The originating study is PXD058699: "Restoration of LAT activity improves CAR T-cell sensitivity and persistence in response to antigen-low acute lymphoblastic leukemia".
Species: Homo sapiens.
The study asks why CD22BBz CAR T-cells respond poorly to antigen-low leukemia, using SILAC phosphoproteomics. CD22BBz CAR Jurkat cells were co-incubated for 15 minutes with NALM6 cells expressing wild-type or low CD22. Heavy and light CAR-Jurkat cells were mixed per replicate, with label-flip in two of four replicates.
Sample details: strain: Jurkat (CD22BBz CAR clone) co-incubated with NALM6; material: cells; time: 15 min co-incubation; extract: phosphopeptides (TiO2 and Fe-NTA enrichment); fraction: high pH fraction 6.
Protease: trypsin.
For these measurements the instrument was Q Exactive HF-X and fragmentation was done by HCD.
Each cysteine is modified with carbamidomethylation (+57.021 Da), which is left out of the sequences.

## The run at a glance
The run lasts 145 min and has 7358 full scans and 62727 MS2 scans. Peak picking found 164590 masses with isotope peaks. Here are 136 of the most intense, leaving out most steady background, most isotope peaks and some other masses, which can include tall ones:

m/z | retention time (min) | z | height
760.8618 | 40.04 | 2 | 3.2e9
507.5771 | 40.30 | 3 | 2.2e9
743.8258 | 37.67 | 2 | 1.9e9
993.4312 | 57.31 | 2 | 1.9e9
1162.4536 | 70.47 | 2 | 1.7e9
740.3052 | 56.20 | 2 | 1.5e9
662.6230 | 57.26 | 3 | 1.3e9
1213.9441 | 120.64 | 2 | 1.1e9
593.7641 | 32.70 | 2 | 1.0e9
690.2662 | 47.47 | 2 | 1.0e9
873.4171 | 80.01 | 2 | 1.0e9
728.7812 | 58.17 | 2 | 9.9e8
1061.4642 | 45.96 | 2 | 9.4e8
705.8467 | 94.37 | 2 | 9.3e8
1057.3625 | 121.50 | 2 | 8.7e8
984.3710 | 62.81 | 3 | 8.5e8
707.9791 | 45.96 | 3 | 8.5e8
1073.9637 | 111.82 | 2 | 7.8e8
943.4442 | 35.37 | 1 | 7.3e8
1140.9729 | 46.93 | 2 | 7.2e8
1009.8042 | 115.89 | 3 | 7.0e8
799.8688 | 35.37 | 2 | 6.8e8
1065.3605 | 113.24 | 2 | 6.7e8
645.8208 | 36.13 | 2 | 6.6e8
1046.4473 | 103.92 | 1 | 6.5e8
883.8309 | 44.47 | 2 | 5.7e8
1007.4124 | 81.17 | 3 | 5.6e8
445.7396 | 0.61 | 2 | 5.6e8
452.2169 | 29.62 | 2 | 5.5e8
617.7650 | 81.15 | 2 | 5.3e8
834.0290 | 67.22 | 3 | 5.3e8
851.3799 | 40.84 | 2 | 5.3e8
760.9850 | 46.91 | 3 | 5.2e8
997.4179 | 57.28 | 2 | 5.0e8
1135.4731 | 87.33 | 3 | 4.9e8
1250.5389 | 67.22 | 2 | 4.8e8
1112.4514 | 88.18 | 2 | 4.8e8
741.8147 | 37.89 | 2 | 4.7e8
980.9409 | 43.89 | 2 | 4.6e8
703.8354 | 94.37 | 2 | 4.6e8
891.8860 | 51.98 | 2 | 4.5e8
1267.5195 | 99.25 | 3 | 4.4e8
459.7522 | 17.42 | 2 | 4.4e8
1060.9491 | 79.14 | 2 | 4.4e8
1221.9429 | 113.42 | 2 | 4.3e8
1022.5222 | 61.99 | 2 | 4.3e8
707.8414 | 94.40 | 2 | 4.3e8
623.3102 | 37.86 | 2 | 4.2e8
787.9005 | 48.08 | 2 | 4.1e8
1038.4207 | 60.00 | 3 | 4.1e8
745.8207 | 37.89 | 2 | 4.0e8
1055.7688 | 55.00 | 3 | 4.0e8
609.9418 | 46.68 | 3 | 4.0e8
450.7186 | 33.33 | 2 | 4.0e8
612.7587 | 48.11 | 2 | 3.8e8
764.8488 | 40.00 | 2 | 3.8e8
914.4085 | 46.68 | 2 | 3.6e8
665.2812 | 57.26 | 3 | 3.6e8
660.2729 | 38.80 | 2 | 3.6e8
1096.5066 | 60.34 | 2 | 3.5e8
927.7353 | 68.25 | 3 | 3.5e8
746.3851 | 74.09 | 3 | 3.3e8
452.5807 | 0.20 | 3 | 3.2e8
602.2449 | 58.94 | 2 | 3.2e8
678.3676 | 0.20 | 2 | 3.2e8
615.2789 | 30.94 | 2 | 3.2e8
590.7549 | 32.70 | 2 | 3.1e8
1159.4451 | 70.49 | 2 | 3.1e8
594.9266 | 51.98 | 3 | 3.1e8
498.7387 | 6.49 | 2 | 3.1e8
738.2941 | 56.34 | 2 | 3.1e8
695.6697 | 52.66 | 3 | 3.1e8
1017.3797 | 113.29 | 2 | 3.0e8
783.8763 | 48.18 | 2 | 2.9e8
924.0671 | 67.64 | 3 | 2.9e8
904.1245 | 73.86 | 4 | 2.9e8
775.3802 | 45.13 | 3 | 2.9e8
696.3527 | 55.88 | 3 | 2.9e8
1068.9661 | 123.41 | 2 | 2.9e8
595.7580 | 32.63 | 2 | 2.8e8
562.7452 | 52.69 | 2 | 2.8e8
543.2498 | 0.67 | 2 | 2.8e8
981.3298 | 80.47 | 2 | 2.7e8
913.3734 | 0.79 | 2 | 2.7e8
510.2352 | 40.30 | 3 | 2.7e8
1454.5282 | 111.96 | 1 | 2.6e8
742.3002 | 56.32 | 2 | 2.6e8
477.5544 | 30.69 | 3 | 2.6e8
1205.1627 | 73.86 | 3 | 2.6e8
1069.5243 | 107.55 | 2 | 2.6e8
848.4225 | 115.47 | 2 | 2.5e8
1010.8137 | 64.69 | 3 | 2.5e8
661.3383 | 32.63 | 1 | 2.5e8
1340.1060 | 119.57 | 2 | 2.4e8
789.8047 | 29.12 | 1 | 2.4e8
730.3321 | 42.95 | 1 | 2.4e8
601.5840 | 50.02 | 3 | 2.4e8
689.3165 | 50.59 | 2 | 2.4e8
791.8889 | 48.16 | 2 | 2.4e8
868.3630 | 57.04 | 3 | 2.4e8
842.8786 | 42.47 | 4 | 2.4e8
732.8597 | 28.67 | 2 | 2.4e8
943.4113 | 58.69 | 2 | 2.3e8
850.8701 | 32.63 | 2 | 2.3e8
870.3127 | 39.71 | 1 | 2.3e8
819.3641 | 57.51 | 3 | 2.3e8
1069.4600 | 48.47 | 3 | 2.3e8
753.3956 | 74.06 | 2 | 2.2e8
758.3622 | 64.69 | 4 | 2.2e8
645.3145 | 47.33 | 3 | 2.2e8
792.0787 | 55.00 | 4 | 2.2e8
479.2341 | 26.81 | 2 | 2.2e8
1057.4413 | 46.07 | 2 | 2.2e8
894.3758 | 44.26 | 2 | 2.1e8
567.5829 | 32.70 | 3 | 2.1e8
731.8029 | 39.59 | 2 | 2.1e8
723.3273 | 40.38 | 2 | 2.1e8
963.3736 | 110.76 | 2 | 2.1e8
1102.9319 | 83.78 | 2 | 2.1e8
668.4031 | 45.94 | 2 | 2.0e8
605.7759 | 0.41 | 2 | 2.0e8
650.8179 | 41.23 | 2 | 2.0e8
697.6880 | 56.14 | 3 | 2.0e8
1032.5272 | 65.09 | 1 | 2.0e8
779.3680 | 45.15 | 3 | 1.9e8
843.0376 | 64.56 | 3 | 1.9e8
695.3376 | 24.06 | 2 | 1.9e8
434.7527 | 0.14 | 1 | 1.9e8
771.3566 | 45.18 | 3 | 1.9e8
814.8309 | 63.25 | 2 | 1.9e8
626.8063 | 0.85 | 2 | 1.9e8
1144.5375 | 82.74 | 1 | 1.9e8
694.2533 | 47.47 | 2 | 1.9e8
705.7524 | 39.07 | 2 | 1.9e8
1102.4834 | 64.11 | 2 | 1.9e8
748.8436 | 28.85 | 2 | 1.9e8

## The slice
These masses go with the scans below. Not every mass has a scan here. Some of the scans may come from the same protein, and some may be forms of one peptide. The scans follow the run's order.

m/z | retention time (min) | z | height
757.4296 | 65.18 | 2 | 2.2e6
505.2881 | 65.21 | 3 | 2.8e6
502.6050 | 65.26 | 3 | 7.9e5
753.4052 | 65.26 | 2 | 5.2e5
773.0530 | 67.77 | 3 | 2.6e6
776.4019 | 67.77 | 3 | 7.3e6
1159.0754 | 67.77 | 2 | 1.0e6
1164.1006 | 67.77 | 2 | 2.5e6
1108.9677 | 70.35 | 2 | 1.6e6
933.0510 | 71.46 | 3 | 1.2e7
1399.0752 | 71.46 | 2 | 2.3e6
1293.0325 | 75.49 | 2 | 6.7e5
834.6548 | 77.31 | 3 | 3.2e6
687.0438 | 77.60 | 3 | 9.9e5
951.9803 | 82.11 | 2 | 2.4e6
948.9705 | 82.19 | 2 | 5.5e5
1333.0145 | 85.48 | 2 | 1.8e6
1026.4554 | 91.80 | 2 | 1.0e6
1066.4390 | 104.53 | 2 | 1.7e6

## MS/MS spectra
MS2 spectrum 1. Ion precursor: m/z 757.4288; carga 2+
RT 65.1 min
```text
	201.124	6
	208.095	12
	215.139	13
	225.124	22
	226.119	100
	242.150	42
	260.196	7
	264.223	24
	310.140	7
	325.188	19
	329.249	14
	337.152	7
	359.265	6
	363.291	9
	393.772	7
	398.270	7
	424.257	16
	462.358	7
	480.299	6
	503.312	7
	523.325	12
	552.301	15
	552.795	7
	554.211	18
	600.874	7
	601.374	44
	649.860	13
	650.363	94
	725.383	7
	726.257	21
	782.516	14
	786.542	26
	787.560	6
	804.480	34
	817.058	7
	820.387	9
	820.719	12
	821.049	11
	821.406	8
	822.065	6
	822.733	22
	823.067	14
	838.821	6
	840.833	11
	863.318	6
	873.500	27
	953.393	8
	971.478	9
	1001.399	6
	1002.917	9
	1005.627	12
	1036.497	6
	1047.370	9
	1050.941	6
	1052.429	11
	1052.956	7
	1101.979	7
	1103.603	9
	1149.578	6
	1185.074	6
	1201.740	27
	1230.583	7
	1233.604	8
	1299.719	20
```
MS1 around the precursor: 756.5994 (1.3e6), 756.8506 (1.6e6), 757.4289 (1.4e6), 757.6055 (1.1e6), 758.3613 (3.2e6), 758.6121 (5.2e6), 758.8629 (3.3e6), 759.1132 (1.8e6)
Peaks accounted for: 215.139 = b2; 264.223 = y2; 325.188 = int. PNL; 329.249 = int. PVK(+4.03); 480.299 = y4; 503.312 = y9-H3PO4++; 552.301 = y9++; 601.374 = y11-H3PO4++; 650.363 = y11++; 804.480 = y7; 873.500 = y8-H3PO4; 971.478 = y8; 1005.627 = y9-H3PO4; 1103.603 = y9; 1201.740 = y11-H3PO4; 1233.604 = b11-NH3; 1299.719 = y11
Rank 1: TIPVK(+4.03)S(+79.97)PNLSEIK(+4.03)
Confidence in the match: 99%
Lower-ranked matches: none

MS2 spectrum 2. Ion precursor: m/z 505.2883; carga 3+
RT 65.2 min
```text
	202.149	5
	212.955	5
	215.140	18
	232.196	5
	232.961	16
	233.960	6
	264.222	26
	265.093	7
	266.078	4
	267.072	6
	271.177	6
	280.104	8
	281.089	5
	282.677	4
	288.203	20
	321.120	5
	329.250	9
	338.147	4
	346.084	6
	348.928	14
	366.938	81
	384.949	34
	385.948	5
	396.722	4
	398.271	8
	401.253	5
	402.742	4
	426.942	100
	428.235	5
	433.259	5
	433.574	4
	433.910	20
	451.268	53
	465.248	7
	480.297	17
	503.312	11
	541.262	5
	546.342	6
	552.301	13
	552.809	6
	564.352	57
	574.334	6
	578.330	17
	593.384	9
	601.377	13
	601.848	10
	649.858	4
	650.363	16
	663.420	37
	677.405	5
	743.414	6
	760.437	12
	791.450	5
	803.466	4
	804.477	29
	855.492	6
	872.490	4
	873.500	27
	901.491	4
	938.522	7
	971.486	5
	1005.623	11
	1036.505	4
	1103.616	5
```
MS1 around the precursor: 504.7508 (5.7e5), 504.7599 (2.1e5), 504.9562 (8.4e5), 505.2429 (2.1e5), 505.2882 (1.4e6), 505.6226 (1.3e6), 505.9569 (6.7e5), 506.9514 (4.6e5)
The same neutral mass as scan 1, in a different charge state and at about the same time. Recurring here: scan 1's b2, y2, y4, y7, y9++ and y11++.
Peaks accounted for: 215.140 = b2; 264.222 = y2; 329.250 = int. PVK(+4.03); 402.742 = y7++; 433.910 = y11+++; 480.297 = y4; 503.312 = y9-H3PO4++; 541.262 = int. PNLSE; 552.301 = y9++; 593.384 = y5; 601.377 = y11-H3PO4++; 650.363 = y11++; 804.477 = y7; 873.500 = y8-H3PO4; 1005.623 = y9-H3PO4
Rank 1: TIPVK(+4.03)S(+79.97)PNLSEIK(+4.03)
Confidence in the match: 99%
Lower-ranked matches: none

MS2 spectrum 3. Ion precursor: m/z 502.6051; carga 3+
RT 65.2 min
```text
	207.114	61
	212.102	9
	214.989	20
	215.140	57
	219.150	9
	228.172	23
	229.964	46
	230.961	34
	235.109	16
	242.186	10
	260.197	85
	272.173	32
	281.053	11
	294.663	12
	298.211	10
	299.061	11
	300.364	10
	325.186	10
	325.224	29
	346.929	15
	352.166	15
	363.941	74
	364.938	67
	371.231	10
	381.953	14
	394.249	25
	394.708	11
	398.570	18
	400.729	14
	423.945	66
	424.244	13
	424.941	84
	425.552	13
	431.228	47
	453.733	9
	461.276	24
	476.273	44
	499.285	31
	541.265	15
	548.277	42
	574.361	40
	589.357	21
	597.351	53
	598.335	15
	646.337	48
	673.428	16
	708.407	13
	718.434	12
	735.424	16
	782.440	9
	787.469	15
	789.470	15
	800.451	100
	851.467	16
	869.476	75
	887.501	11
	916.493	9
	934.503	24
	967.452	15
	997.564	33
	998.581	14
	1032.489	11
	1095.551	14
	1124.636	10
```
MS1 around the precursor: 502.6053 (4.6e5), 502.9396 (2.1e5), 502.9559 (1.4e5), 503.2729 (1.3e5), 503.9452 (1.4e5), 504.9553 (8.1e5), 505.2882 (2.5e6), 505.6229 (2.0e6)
Relative to scan 1, this peptide measures about 8.05 Da lighter. The peaks in common include scan 1's b2. Shifted by that mass, divided by the ion's charge: that scan's y9 to 1095.551, y9++ to 548.277, y11++ to 646.337.
Peaks accounted for: 215.140 = b2; 242.186 = y2-H2O; 260.197 = y2; 325.186 = int. PNL; 325.224 = int. PVK; 371.231 = y3-H2O; 400.729 = y7++; 431.228 = y11+++; 476.273 = y4; 499.285 = y9-H3PO4++; 541.265 = int. PNLSE; 548.277 = y9++; 589.357 = y5; 597.351 = y11-H3PO4++; 646.337 = y11++; 782.440 = y7-H2O; 800.451 = y7; 869.476 = y8-H3PO4; 967.452 = y8; 997.564 = y9-H3PO4; 1095.551 = y9
Rank 1: TIPVKS(+79.97)PNLSEIK
Confidence in the match: 99%
Lower-ranked matches: none

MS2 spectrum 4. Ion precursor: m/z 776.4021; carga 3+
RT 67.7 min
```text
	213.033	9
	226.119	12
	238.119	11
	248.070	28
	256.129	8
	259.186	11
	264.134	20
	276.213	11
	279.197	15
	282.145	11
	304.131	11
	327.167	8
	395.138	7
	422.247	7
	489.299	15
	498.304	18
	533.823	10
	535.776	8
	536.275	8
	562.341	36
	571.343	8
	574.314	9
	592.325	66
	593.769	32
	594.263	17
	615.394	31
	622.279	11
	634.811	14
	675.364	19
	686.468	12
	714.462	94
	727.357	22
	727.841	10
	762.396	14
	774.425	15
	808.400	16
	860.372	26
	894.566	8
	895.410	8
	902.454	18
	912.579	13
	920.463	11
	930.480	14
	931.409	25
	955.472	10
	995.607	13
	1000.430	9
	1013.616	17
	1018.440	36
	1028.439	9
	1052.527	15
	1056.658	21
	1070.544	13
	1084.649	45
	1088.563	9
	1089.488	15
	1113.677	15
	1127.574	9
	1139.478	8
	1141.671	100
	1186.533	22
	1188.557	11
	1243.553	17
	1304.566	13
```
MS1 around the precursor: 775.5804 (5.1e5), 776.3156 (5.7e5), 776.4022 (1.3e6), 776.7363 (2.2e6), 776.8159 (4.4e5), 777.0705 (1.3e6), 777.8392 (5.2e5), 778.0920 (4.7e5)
Peaks accounted for: 226.119 = int. AGP; 238.119 = int. PAS-H2O; 256.129 = int. PAS; 259.186 = b2-NH3; 276.213 = b2; 279.197 = y3; 327.167 = int. TAGP; 498.304 = b9-H2O++; 533.823 = b10-H2O++; 571.343 = b11++; 574.314 = y6-H2O; 592.325 = y6; 593.769 = y12++; 615.394 = b5; 622.279 = y13++; 675.364 = y7-H3PO4; 686.468 = a6; 714.462 = b6; 762.396 = y8-H3PO4; 860.372 = y8; 920.463 = y10-H3PO4; 931.409 = y9; 995.607 = b9-H2O; 1000.430 = y10-H2O; 1013.616 = b9; 1018.440 = y10; 1056.658 = a10; 1084.649 = b10; 1088.563 = y12-H3PO4; 1089.488 = y11; 1113.677 = a11; 1141.671 = b11; 1186.533 = y12; 1243.553 = y13
Rank 1: IR(+6.02)PLEVPTTAGPASAST(+79.97)PTDGAK(+4.03)
Confidence in the match: 90%
Lower-ranked matches: IR(+6.02)PLEVPTTAGPASAS(+79.97)TPTDGAK(+4.03) - 10%

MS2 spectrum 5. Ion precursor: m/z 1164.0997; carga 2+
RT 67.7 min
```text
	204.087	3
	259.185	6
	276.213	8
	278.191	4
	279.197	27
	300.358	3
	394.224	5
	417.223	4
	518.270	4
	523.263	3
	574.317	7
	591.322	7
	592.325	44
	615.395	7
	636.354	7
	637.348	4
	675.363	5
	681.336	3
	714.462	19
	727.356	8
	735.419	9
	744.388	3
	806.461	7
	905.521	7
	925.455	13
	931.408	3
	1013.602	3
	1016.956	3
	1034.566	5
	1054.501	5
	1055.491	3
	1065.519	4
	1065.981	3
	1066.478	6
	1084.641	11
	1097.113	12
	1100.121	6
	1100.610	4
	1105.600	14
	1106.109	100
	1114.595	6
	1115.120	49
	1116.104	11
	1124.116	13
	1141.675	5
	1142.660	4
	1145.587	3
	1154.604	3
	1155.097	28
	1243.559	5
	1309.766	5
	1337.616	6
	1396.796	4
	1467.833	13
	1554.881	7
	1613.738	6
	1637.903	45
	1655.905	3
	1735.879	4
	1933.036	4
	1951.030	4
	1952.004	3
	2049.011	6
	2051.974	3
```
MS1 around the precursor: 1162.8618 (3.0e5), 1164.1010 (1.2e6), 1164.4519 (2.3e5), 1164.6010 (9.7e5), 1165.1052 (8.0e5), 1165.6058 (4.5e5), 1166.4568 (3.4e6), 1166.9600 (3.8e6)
The same neutral mass as scan 4, in a different charge state and at about the same time. Recurring here: scan 4's b6, b9, b10, b11, y3, y6, y9 and y13.
Peaks accounted for: 259.185 = b2-NH3; 276.213 = b2; 279.197 = y3; 394.224 = y4; 574.317 = y6-H2O; 592.325 = y6; 615.395 = b5; 675.363 = y7-H3PO4; 714.462 = b6; 931.408 = y9; 1013.602 = b9; 1084.641 = b10; 1115.120 = precursor-H3PO4++; 1141.675 = b11; 1145.587 = y13-H3PO4; 1155.097 = precursor-H2O++; 1243.559 = y13; 1309.766 = b13; 1396.796 = b14; 1467.833 = b15; 1554.881 = b16; 1613.738 = y17; 1637.903 = b17-H3PO4; 1735.879 = b17; 1951.030 = b20-H3PO4; 2049.011 = b20; 2051.974 = y21
Rank 1: IR(+6.02)PLEVPTTAGPASAST(+79.97)PTDGAK(+4.03)
Confidence in the match: 99%
Lower-ranked matches: none

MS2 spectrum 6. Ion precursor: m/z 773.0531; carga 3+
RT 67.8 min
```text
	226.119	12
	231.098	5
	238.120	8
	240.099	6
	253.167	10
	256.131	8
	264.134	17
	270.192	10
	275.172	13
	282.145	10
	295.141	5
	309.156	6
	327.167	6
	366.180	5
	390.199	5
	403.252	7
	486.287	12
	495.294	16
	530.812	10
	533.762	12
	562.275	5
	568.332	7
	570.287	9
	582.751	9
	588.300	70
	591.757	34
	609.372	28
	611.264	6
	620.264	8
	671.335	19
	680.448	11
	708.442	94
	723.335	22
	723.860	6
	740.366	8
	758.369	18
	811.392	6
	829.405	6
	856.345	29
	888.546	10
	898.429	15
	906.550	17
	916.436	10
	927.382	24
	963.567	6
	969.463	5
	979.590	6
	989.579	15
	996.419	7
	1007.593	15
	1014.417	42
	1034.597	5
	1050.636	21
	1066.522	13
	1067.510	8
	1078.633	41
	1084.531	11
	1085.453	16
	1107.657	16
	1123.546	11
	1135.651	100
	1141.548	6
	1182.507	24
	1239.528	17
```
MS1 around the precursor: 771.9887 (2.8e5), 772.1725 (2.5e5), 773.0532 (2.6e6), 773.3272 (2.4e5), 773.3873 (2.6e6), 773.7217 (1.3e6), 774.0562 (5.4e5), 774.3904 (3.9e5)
Peaks accounted for: 226.119 = int. AGP; 238.120 = int. PAS-H2O; 253.167 = b2-NH3; 256.131 = int. PAS; 270.192 = b2; 275.172 = y3; 327.167 = int. TAGP; 390.199 = y4; 403.252 = b7++; 495.294 = b9-H2O++; 530.812 = b10-H2O++; 568.332 = b11++; 570.287 = y6-H2O; 582.751 = y12-H2O++; 588.300 = y6; 591.757 = y12++; 609.372 = b5; 611.264 = y13-H2O++; 620.264 = y13++; 671.335 = y7-H3PO4; 680.448 = a6; 708.442 = b6; 758.369 = y8-H3PO4; 829.405 = y9-H3PO4; 856.345 = y8; 906.550 = b8; 916.436 = y10-H3PO4; 927.382 = y9; 979.590 = a9; 989.579 = b9-H2O; 1007.593 = b9; 1014.417 = y10; 1050.636 = a10; 1078.633 = b10; 1084.531 = y12-H3PO4; 1085.453 = y11; 1107.657 = a11; 1135.651 = b11; 1141.548 = y13-H3PO4; 1182.507 = y12; 1239.528 = y13
Rank 1: IRPLEVPTTAGPASAST(+79.97)PTDGAK
Confidence in the match: 90%
Lower-ranked matches: IRPLEVPTTAGPASAS(+79.97)TPTDGAK - 5%

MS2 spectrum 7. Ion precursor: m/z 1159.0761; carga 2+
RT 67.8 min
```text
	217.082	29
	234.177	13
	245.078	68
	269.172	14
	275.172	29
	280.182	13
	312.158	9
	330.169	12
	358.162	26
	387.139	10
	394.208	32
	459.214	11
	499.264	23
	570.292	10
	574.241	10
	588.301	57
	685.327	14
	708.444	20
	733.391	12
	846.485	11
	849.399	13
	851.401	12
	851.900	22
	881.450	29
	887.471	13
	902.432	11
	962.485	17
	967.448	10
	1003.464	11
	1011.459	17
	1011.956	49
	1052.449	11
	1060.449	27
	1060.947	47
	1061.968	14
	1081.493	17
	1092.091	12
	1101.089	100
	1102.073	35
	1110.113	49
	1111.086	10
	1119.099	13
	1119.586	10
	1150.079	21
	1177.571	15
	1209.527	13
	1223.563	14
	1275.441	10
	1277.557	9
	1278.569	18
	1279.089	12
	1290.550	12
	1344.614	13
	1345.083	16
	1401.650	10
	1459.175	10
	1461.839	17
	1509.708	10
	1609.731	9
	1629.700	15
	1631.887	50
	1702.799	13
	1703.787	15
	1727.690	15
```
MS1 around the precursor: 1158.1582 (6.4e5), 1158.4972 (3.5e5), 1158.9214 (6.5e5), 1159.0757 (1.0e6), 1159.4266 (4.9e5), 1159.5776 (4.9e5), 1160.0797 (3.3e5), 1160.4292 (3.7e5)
Peaks accounted for: 275.172 = y3; 570.292 = y6-H2O; 588.301 = y6; 708.444 = b6; 967.448 = y20-NH3++; 1150.079 = precursor-H2O++; 1609.731 = y17; 1631.887 = b17-H3PO4
Rank 1: IRPLEVPTTAGPASAST(+79.97)PTDGAK
Confidence in the match: 30%
Lower-ranked matches: IRPLEVPTT(+79.97)AGPASASTPTDGAK - 10%; IRPLEVPT(+79.97)TAGPASASTPTDGAK - 10%; IRPLEVPTTAGPAS(+79.97)ASTPTDGAK - 5%

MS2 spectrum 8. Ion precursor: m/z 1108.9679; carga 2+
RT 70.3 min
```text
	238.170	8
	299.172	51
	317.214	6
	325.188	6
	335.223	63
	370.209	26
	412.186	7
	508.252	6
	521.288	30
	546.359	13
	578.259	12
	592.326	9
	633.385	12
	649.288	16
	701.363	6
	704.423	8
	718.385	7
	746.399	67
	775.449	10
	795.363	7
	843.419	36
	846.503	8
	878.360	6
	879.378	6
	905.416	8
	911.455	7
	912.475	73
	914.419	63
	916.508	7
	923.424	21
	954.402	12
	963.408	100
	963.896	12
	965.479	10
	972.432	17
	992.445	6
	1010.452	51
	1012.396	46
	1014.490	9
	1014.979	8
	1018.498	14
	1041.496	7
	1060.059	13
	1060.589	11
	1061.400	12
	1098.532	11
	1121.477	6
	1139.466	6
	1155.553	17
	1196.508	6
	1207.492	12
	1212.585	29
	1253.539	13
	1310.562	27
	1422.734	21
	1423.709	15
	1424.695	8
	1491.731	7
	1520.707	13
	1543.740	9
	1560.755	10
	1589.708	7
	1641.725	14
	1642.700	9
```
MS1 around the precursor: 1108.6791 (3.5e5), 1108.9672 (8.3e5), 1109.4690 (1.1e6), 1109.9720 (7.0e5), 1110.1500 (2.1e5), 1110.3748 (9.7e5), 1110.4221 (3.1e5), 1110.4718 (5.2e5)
Peaks accounted for: 238.170 = y2; 299.172 = b3; 317.214 = y3-H2O; 325.188 = int. PLGG; 335.223 = y3; 370.209 = b4; 412.186 = int. PGAGE; 521.288 = y5; 592.326 = y6; 746.399 = y8; 795.363 = y17-H3PO4++; 912.475 = y10-H3PO4; 992.445 = y10-H2O; 1010.452 = y10; 1098.532 = y12-H3PO4; 1121.477 = y11-H2O; 1155.553 = y13-H3PO4; 1196.508 = y12; 1207.492 = b12; 1212.585 = y14-H3PO4; 1253.539 = y13; 1310.562 = y14; 1422.734 = y16-H3PO4; 1520.707 = y16; 1589.708 = y17-H3PO4
Rank 1: ANLACS(+79.97)PLGGGEPS(+79.97)PGAGEPSK(+4.03)
Confidence in the match: 99%
Lower-ranked matches: none

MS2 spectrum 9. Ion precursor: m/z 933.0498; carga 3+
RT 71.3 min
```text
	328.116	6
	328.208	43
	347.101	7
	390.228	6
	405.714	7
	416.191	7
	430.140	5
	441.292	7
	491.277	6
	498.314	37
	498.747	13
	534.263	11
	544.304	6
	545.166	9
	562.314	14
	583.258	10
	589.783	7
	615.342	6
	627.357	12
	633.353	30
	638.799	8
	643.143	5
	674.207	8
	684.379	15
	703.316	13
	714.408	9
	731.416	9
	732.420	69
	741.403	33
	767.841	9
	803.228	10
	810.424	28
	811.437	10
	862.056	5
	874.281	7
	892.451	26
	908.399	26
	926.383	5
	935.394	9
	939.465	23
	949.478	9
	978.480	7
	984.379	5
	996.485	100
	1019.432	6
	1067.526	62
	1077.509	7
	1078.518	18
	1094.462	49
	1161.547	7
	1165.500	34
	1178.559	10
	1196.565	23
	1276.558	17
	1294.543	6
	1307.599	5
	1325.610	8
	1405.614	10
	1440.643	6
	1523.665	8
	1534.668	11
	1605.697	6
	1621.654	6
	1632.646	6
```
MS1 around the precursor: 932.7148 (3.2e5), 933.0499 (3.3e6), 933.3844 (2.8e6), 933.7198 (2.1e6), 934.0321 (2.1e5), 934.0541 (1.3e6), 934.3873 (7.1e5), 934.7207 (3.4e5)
Peaks accounted for: 328.208 = y2; 347.101 = int. CGE; 390.228 = b3; 405.714 = y8-H3PO4++; 441.292 = y3; 491.277 = b4; 498.314 = y4; 498.747 = y10-H3PO4++; 534.263 = y11-H3PO4++; 544.304 = b5-H2O; 562.314 = b5; 583.258 = y11++; 615.342 = b6-H2O; 627.357 = y5; 633.353 = b6; 638.799 = b12-H3PO4++; 684.379 = y6; 703.316 = b13-H3PO4++; 714.408 = b7-H2O; 732.420 = b7; 741.403 = y7; 767.841 = b14-H3PO4++; 810.424 = y8-H3PO4; 892.451 = b8; 908.399 = y8; 939.465 = y9-H3PO4; 949.478 = b9; 984.379 = y18-H3PO4++; 996.485 = y10-H3PO4; 1019.432 = y9-H2O; 1067.526 = y11-H3PO4; 1078.518 = b10; 1094.462 = y10; 1161.547 = b11-H3PO4; 1165.500 = y11; 1196.565 = y12-H3PO4; 1294.543 = y12; 1325.610 = y13-H3PO4; 1405.614 = b13-H3PO4; 1440.643 = y14-H3PO4; 1534.668 = b14-H3PO4; 1605.697 = b15-H3PO4; 1621.654 = y15-H3PO4; 1632.646 = b14
Rank 1: K(+4.03)QETAAVCGET(+79.97)DEEAGES(+79.97)GGEGIFR(+6.02)
Confidence in the match: 99%
Lower-ranked matches: none

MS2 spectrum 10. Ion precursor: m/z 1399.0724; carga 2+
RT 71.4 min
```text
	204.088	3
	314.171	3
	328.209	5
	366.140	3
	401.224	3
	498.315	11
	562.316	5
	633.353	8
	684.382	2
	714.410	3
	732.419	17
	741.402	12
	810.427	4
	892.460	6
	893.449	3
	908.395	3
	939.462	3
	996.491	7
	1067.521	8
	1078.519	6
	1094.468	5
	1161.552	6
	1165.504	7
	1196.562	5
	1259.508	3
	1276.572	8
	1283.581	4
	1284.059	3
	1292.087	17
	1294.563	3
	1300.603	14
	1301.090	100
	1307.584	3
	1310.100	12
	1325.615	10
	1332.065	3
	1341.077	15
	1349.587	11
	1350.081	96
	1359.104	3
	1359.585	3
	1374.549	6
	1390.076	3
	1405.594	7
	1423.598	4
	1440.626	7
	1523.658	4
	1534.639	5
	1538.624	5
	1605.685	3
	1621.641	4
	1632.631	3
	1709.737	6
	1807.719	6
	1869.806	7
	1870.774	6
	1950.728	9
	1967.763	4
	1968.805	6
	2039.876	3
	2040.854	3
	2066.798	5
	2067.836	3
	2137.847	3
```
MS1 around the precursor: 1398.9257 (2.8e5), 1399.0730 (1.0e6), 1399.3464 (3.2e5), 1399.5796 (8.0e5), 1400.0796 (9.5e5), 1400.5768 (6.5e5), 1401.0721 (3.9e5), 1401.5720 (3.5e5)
Same neutral mass as scan 9, in a different charge state and at about the same time. The peaks in common include that scan's y2, y4, y6, y7, y8, y10, y11 and y12.
Peaks accounted for: 328.209 = y2; 498.315 = y4; 562.316 = b5; 633.353 = b6; 684.382 = y6; 714.410 = b7-H2O; 732.419 = b7; 741.402 = y7; 810.427 = y8-H3PO4; 892.460 = b8; 908.395 = y8; 939.462 = y9-H3PO4; 996.491 = y10-H3PO4; 1067.521 = y11-H3PO4; 1078.519 = b10; 1094.468 = y10; 1161.552 = b11-H3PO4; 1165.504 = y11; 1196.562 = y12-H3PO4; 1259.508 = b11; 1276.572 = b12-H3PO4; 1294.563 = y12; 1325.615 = y13-H3PO4; 1350.081 = precursor-H3PO4++; 1374.549 = b12; 1390.076 = precursor-H2O++; 1423.598 = y13; 1440.626 = y14-H3PO4; 1534.639 = b14-H3PO4; 1538.624 = y14; 1605.685 = b15-H3PO4; 1621.641 = y15-H3PO4; 1632.631 = b14; 1807.719 = y17-H3PO4; 1967.763 = y18-H3PO4; 2066.798 = y19-H3PO4; 2137.847 = y20-H3PO4
Rank 1: K(+4.03)QETAAVCGET(+79.97)DEEAGES(+79.97)GGEGIFR(+6.02)
Confidence in the match: 99%
Lower-ranked matches: none

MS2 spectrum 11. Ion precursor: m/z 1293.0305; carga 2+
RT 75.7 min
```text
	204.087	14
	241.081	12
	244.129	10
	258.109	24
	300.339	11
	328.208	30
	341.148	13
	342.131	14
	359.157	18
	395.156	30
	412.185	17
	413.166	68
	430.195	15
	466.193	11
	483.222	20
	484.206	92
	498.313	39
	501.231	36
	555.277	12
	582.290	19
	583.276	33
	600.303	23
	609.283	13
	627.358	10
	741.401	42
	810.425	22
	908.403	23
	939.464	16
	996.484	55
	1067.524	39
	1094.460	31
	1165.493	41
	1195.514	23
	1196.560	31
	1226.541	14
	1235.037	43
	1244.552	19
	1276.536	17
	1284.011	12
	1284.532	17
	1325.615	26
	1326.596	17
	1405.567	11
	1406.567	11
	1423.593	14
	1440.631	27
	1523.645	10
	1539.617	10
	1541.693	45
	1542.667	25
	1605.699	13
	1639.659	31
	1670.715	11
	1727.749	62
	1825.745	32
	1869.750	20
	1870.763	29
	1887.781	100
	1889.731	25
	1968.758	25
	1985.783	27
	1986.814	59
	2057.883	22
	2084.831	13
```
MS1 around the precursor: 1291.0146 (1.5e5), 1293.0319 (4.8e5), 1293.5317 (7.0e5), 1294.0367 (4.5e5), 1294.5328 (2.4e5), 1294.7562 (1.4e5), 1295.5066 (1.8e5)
Compared with scan 9, the neutral mass is about 212.08 Da lighter. Shared peaks include that scan's y2, y4, y5, y7, y8, y10 and y11.
Peaks accounted for: 241.081 = b2-NH3; 244.129 = int. TAA; 258.109 = b2; 328.208 = y2; 341.148 = b3-H2O; 342.131 = b3-NH3; 359.157 = b3; 412.185 = b4-H2O; 413.166 = b4-NH3; 430.195 = b4; 483.222 = b5-H2O; 484.206 = b5-NH3; 498.313 = y4; 501.231 = b5; 582.290 = b6-H2O; 583.276 = b6-NH3; 600.303 = b6; 627.358 = y5; 741.401 = y7; 810.425 = y8-H3PO4; 908.403 = y8; 939.464 = y9-H3PO4; 996.484 = y10-H3PO4; 1067.524 = y11-H3PO4; 1094.460 = y10; 1165.493 = y11; 1196.560 = y12-H3PO4; 1276.536 = y12-H2O; 1284.011 = precursor-H2O++; 1284.532 = precursor-NH3++; 1325.615 = y13-H3PO4; 1405.567 = y13-H2O; 1406.567 = y13-NH3; 1423.593 = y13; 1440.631 = y14-H3PO4; 1541.693 = y15-H3PO4; 1639.659 = y15; 1670.715 = y16-H3PO4; 1727.749 = y17-H3PO4; 1825.745 = y17; 1887.781 = y18-H3PO4; 1968.758 = y18-NH3; 1985.783 = y18; 2057.883 = y20-H3PO4; 2084.831 = y19
Rank 1: QETAAVCGETDEEAGES(+79.97)GGEGIFR(+6.02)
Confidence in the match: 99%
Lower-ranked matches: none

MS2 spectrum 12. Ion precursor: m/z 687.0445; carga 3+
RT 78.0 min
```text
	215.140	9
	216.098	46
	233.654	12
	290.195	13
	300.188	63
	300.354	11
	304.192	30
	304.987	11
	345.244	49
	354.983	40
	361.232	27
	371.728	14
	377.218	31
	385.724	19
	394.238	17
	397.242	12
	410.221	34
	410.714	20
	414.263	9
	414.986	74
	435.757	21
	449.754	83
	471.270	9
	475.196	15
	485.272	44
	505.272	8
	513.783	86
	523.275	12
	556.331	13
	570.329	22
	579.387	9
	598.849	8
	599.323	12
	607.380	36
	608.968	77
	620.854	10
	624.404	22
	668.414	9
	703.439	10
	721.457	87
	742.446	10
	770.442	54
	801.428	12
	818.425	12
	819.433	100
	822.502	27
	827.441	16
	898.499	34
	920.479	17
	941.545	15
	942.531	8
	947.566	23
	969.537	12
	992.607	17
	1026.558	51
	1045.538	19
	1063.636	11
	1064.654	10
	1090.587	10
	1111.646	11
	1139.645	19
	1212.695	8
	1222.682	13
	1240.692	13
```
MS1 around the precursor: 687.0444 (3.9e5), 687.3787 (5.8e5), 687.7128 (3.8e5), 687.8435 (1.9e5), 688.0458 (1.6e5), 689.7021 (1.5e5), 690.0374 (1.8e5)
Peaks accounted for: 215.140 = int. LT; 300.188 = b2; 304.192 = b5++; 345.244 = y3; 361.232 = y7-H3PO4++; 385.724 = b6++; 397.242 = b3; 410.221 = y7++; 414.263 = y4-H3PO4; 449.754 = b7++; 475.196 = int. PPLS(+79.97); 485.272 = b8++; 505.272 = b9-NH3++; 513.783 = b9++; 570.329 = b10++; 579.387 = a5; 599.323 = int. PPLYQ; 607.380 = b5; 620.854 = b11++; 624.404 = y6-H3PO4; 721.457 = y7-H3PO4; 742.446 = a6; 770.442 = b6; 801.428 = y7-H2O; 819.433 = y7; 822.502 = y8-H3PO4; 898.499 = b7; 920.479 = y8; 941.545 = a8; 969.537 = b8; 992.607 = y10-H3PO4; 1026.558 = b9; 1090.587 = y10; 1111.646 = a10; 1139.645 = b10; 1212.695 = a11; 1222.682 = b11-H2O; 1240.692 = b11
Rank 1: R(+6.02)HPPLYQAGLTPPLS(+79.97)PPK(+4.03)
Confidence in the match: 99%
Lower-ranked matches: none

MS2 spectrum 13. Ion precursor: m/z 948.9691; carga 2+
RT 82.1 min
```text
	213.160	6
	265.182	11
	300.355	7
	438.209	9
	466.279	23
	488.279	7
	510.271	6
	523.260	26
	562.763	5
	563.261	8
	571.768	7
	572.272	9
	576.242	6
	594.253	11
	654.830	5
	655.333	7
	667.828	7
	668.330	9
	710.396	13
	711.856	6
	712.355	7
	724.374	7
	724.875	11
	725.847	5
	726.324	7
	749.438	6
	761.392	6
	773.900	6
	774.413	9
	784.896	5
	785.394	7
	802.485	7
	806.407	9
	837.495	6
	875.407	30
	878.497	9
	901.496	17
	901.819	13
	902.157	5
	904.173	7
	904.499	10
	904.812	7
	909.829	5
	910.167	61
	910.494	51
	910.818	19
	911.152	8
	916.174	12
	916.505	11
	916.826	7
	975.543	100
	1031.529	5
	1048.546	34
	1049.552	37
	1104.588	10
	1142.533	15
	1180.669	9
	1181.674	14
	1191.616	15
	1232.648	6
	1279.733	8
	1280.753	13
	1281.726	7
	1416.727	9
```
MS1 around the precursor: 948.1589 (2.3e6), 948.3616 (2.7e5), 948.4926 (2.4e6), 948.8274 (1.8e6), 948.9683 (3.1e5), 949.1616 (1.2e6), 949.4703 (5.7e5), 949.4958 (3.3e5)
Peaks accounted for: 213.160 = b2; 466.279 = y4; 488.279 = y9++; 510.271 = int. PPAPF; 710.396 = y6; 878.497 = y8; 975.543 = y9; 1104.588 = y10; 1191.616 = y11; 1416.727 = y13
Rank 1: LVTS(+79.97)PQSEPPAPFPPPR
Confidence in the match: 85%
Lower-ranked matches: LVT(+79.97)SPQSEPPAPFPPPR - 10%

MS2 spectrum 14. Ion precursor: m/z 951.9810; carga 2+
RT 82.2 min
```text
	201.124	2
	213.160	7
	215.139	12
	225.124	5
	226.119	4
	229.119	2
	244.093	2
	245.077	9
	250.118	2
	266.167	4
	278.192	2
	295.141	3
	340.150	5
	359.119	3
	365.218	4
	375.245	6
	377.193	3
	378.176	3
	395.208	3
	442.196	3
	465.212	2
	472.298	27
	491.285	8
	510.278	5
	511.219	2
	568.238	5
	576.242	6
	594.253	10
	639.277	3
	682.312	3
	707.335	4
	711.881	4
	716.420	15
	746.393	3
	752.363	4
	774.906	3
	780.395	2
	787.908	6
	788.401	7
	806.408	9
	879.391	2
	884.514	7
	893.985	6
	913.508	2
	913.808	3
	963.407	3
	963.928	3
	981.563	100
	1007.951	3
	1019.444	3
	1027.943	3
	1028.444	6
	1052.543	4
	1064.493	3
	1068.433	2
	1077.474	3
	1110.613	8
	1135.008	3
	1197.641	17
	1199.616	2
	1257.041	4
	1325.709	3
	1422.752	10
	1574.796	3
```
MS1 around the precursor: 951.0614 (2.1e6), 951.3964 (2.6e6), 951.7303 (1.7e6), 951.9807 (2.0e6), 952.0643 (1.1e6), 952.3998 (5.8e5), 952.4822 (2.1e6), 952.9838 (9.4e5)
Relative to scan 13, this peptide measures about 6.02 Da heavier. The peaks in common include scan 13's b2. Shifted by that mass, divided by the ion's charge: that scan's y4 to 472.298, y6 to 716.420, y8 to 884.514, y9 to 981.563, y9++ to 491.285.
Peaks accounted for: 201.124 = int. VT; 213.160 = b2; 226.119 = int. PQ; 278.192 = y2; 375.245 = y3; 442.196 = int. PQSE; 472.298 = y4; 491.285 = y9++; 711.881 = y13++; 716.420 = y6; 746.393 = y14-H3PO4++; 884.514 = y8; 981.563 = y9; 1019.444 = b9; 1110.613 = y10; 1197.641 = y11; 1325.709 = y12; 1422.752 = y13
Rank 1: LVTS(+79.97)PQSEPPAPFPPPR(+6.02)
Confidence in the match: 95%
Lower-ranked matches: none

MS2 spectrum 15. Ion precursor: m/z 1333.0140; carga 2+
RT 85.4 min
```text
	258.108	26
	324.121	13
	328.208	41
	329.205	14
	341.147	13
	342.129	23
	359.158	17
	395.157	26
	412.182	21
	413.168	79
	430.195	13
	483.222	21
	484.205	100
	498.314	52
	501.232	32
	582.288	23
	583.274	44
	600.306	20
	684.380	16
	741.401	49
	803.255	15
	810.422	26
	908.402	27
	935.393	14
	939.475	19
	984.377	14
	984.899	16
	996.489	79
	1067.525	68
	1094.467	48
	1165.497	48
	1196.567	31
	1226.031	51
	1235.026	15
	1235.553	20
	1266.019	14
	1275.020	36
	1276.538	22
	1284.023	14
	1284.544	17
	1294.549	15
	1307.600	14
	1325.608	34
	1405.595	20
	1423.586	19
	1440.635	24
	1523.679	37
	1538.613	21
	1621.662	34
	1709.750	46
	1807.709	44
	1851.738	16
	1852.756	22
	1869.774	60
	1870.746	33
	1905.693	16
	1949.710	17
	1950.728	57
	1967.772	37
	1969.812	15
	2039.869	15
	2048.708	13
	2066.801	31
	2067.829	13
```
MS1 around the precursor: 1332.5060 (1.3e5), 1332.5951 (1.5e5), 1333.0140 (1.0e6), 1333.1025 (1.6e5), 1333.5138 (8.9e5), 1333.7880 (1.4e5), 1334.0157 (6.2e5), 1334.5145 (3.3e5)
Relative to scan 11, the neutral mass is about 79.97 Da heavier. Recurring here: that scan's b6, y2, y4, y7, y8, y10, y11 and y13. Shifted by that mass: scan 11's y17 to 1905.693.
Peaks accounted for: 258.108 = b2; 328.208 = y2; 341.147 = b3-H2O; 342.129 = b3-NH3; 359.158 = b3; 412.182 = b4-H2O; 413.168 = b4-NH3; 430.195 = b4; 483.222 = b5-H2O; 484.205 = b5-NH3; 498.314 = y4; 501.232 = b5; 582.288 = b6-H2O; 583.274 = b6-NH3; 600.306 = b6; 684.380 = y6; 741.401 = y7; 810.422 = y8-H3PO4; 908.402 = y8; 984.377 = y18-H3PO4++; 996.489 = y10-H3PO4; 1067.525 = y11-H3PO4; 1094.467 = y10; 1165.497 = y11; 1196.567 = y12-H3PO4; 1276.538 = y12-H2O; 1284.023 = precursor-H3PO4++; 1294.549 = y12; 1325.608 = y13-H3PO4; 1423.586 = y13; 1440.635 = y14-H3PO4; 1538.613 = y14; 1621.662 = y15-H3PO4; 1807.709 = y17-H3PO4; 1905.693 = y17; 2048.708 = y18-NH3; 2066.801 = y19-H3PO4
Rank 1: QETAAVCGET(+79.97)DEEAGES(+79.97)GGEGIFR(+6.02)
Confidence in the match: 99%
Lower-ranked matches: none

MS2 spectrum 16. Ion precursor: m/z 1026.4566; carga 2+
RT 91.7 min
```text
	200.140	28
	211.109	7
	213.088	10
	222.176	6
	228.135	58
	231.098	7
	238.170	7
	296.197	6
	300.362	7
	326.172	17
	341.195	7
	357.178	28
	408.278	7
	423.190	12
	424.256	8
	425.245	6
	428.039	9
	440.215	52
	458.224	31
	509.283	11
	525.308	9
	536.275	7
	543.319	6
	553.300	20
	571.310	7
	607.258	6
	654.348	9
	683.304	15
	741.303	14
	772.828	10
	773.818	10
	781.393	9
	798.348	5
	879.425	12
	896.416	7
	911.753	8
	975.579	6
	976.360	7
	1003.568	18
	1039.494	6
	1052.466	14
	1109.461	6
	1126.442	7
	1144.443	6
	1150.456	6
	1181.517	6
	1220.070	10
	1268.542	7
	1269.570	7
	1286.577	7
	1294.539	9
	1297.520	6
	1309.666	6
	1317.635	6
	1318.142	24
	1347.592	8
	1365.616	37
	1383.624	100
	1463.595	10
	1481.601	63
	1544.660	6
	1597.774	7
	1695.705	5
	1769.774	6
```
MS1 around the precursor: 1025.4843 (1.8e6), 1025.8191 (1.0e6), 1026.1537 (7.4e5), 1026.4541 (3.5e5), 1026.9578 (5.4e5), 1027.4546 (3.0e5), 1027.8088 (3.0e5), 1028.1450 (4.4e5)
Peaks accounted for: 200.140 = a2; 211.109 = b2-NH3; 213.088 = int. ET-H2O; 222.176 = y2; 228.135 = b2; 231.098 = int. ET; 357.178 = b3; 408.278 = y4; 440.215 = b4-H2O; 458.224 = b4; 543.319 = a5; 553.300 = b5-H2O; 571.310 = b5; 741.303 = y13++; 781.393 = y7; 896.416 = y8; 1052.466 = y10-H3PO4; 1150.456 = y10; 1286.577 = y12-H3PO4; 1297.520 = y11; 1383.624 = y13-H3PO4; 1463.595 = y13-H2O; 1481.601 = y13; 1597.774 = y15-H3PO4
Rank 1: NLETLPSFSS(+79.97)DEEDSVAK(+4.03)
Confidence in the match: 55%
Lower-ranked matches: NLETLPSFS(+79.97)SDEEDSVAK(+4.03) - 45%

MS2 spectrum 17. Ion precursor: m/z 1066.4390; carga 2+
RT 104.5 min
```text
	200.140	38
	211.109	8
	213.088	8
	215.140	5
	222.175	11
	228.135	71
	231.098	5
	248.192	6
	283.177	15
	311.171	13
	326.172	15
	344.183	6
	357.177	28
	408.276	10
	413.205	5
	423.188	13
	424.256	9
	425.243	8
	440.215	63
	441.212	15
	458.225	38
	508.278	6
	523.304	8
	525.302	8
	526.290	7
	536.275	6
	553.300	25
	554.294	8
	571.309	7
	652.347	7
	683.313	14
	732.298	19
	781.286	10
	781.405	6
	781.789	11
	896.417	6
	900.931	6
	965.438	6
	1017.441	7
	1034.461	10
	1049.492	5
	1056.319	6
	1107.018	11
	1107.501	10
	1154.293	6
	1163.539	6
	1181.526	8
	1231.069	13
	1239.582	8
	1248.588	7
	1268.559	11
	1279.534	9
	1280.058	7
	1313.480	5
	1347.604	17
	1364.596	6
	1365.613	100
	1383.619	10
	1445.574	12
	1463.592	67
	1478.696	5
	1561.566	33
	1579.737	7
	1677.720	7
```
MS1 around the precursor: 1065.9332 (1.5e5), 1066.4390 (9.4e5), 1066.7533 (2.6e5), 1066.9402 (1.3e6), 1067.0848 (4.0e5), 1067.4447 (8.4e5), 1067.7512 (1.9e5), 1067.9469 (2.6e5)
Peaks accounted for: 200.140 = a2; 211.109 = b2-NH3; 213.088 = int. ET-H2O; 215.140 = int. TL; 222.175 = y2; 228.135 = b2; 231.098 = int. ET; 326.172 = int. LET-H2O; 344.183 = int. LET; 357.177 = b3; 408.276 = y4; 440.215 = b4-H2O; 458.225 = b4; 523.304 = y5; 553.300 = b5-H2O; 571.309 = b5; 652.347 = y6; 732.298 = y13-H3PO4++; 781.286 = y13++; 781.789 = y13++ isotope; 896.417 = y8; 965.438 = y9-H3PO4; 1017.441 = precursor-H3PO4++; 1463.592 = y13-H3PO4; 1561.566 = y13; 1677.720 = y15-H3PO4
Rank 1: NLETLPS(+79.97)FSS(+79.97)DEEDSVAK(+4.03)
Confidence in the match: 45%
Lower-ranked matches: NLETLPSFS(+79.97)S(+79.97)DEEDSVAK(+4.03) - 40%; NLETLPS(+79.97)FS(+79.97)SDEEDSVAK(+4.03) - 10%

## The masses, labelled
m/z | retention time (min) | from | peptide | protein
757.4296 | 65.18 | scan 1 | TIPVK(+4.03)S(+79.97)PNLSEIK(+4.03) | PEAK1
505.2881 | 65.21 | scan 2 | TIPVK(+4.03)S(+79.97)PNLSEIK(+4.03) | PEAK1
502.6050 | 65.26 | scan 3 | TIPVKS(+79.97)PNLSEIK | PEAK1
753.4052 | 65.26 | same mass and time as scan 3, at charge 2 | TIPVKS(+79.97)PNLSEIK | PEAK1
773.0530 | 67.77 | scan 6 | IRPLEVPTTAGPASAST(+79.97)PTDGAK (site uncertain) | PRR12
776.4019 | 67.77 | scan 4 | IR(+6.02)PLEVPTTAGPASAST(+79.97)PTDGAK(+4.03) (site uncertain) | PRR12
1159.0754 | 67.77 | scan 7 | IRPLEVPTTAGPASAST(+79.97)PTDGAK (only a guess) | PRR12, if the peptide is right
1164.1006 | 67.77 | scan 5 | IR(+6.02)PLEVPTTAGPASAST(+79.97)PTDGAK(+4.03) | PRR12
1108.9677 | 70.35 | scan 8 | ANLACS(+79.97)PLGGGEPS(+79.97)PGAGEPSK(+4.03) | PRR12
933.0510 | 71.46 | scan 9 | K(+4.03)QETAAVCGET(+79.97)DEEAGES(+79.97)GGEGIFR(+6.02) | PRR12
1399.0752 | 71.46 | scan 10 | K(+4.03)QETAAVCGET(+79.97)DEEAGES(+79.97)GGEGIFR(+6.02) | PRR12
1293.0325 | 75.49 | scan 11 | QETAAVCGETDEEAGES(+79.97)GGEGIFR(+6.02) | PRR12
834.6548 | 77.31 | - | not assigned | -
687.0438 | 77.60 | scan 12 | R(+6.02)HPPLYQAGLTPPLS(+79.97)PPK(+4.03) | PRR12
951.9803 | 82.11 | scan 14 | LVTS(+79.97)PQSEPPAPFPPPR(+6.02) | PEAK1
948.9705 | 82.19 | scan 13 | LVTS(+79.97)PQSEPPAPFPPPR (site uncertain) | PEAK1
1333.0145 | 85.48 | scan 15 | QETAAVCGET(+79.97)DEEAGES(+79.97)GGEGIFR(+6.02) | PRR12
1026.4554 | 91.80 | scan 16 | NLETLPSFSS(+79.97)DEEDSVAK(+4.03) (site uncertain) | PRR12
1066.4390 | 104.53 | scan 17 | NLETLPS(+79.97)FSS(+79.97)DEEDSVAK(+4.03) (site uncertain) | PRR12

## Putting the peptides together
- Scans 1, 2, 3, 13 and 14: 2 peptides of Inactive tyrosine-protein kinase PEAK1 (PEAK1, Q9H792). These scans cover residues 582-594 and 858-874 of its 1746 residues.
- Scans 4, 5, 6, 8, 9, 10, 11, 12, 15, 16 and 17: 6 peptides of Proline-rich protein 12 (PRR12, Q9ULL5). These scans cover residues 327-348, 1176-1198, 1294-1311, 1373-1390 and 1551-1575 of its 2036 residues. Scan 7 may belong here too.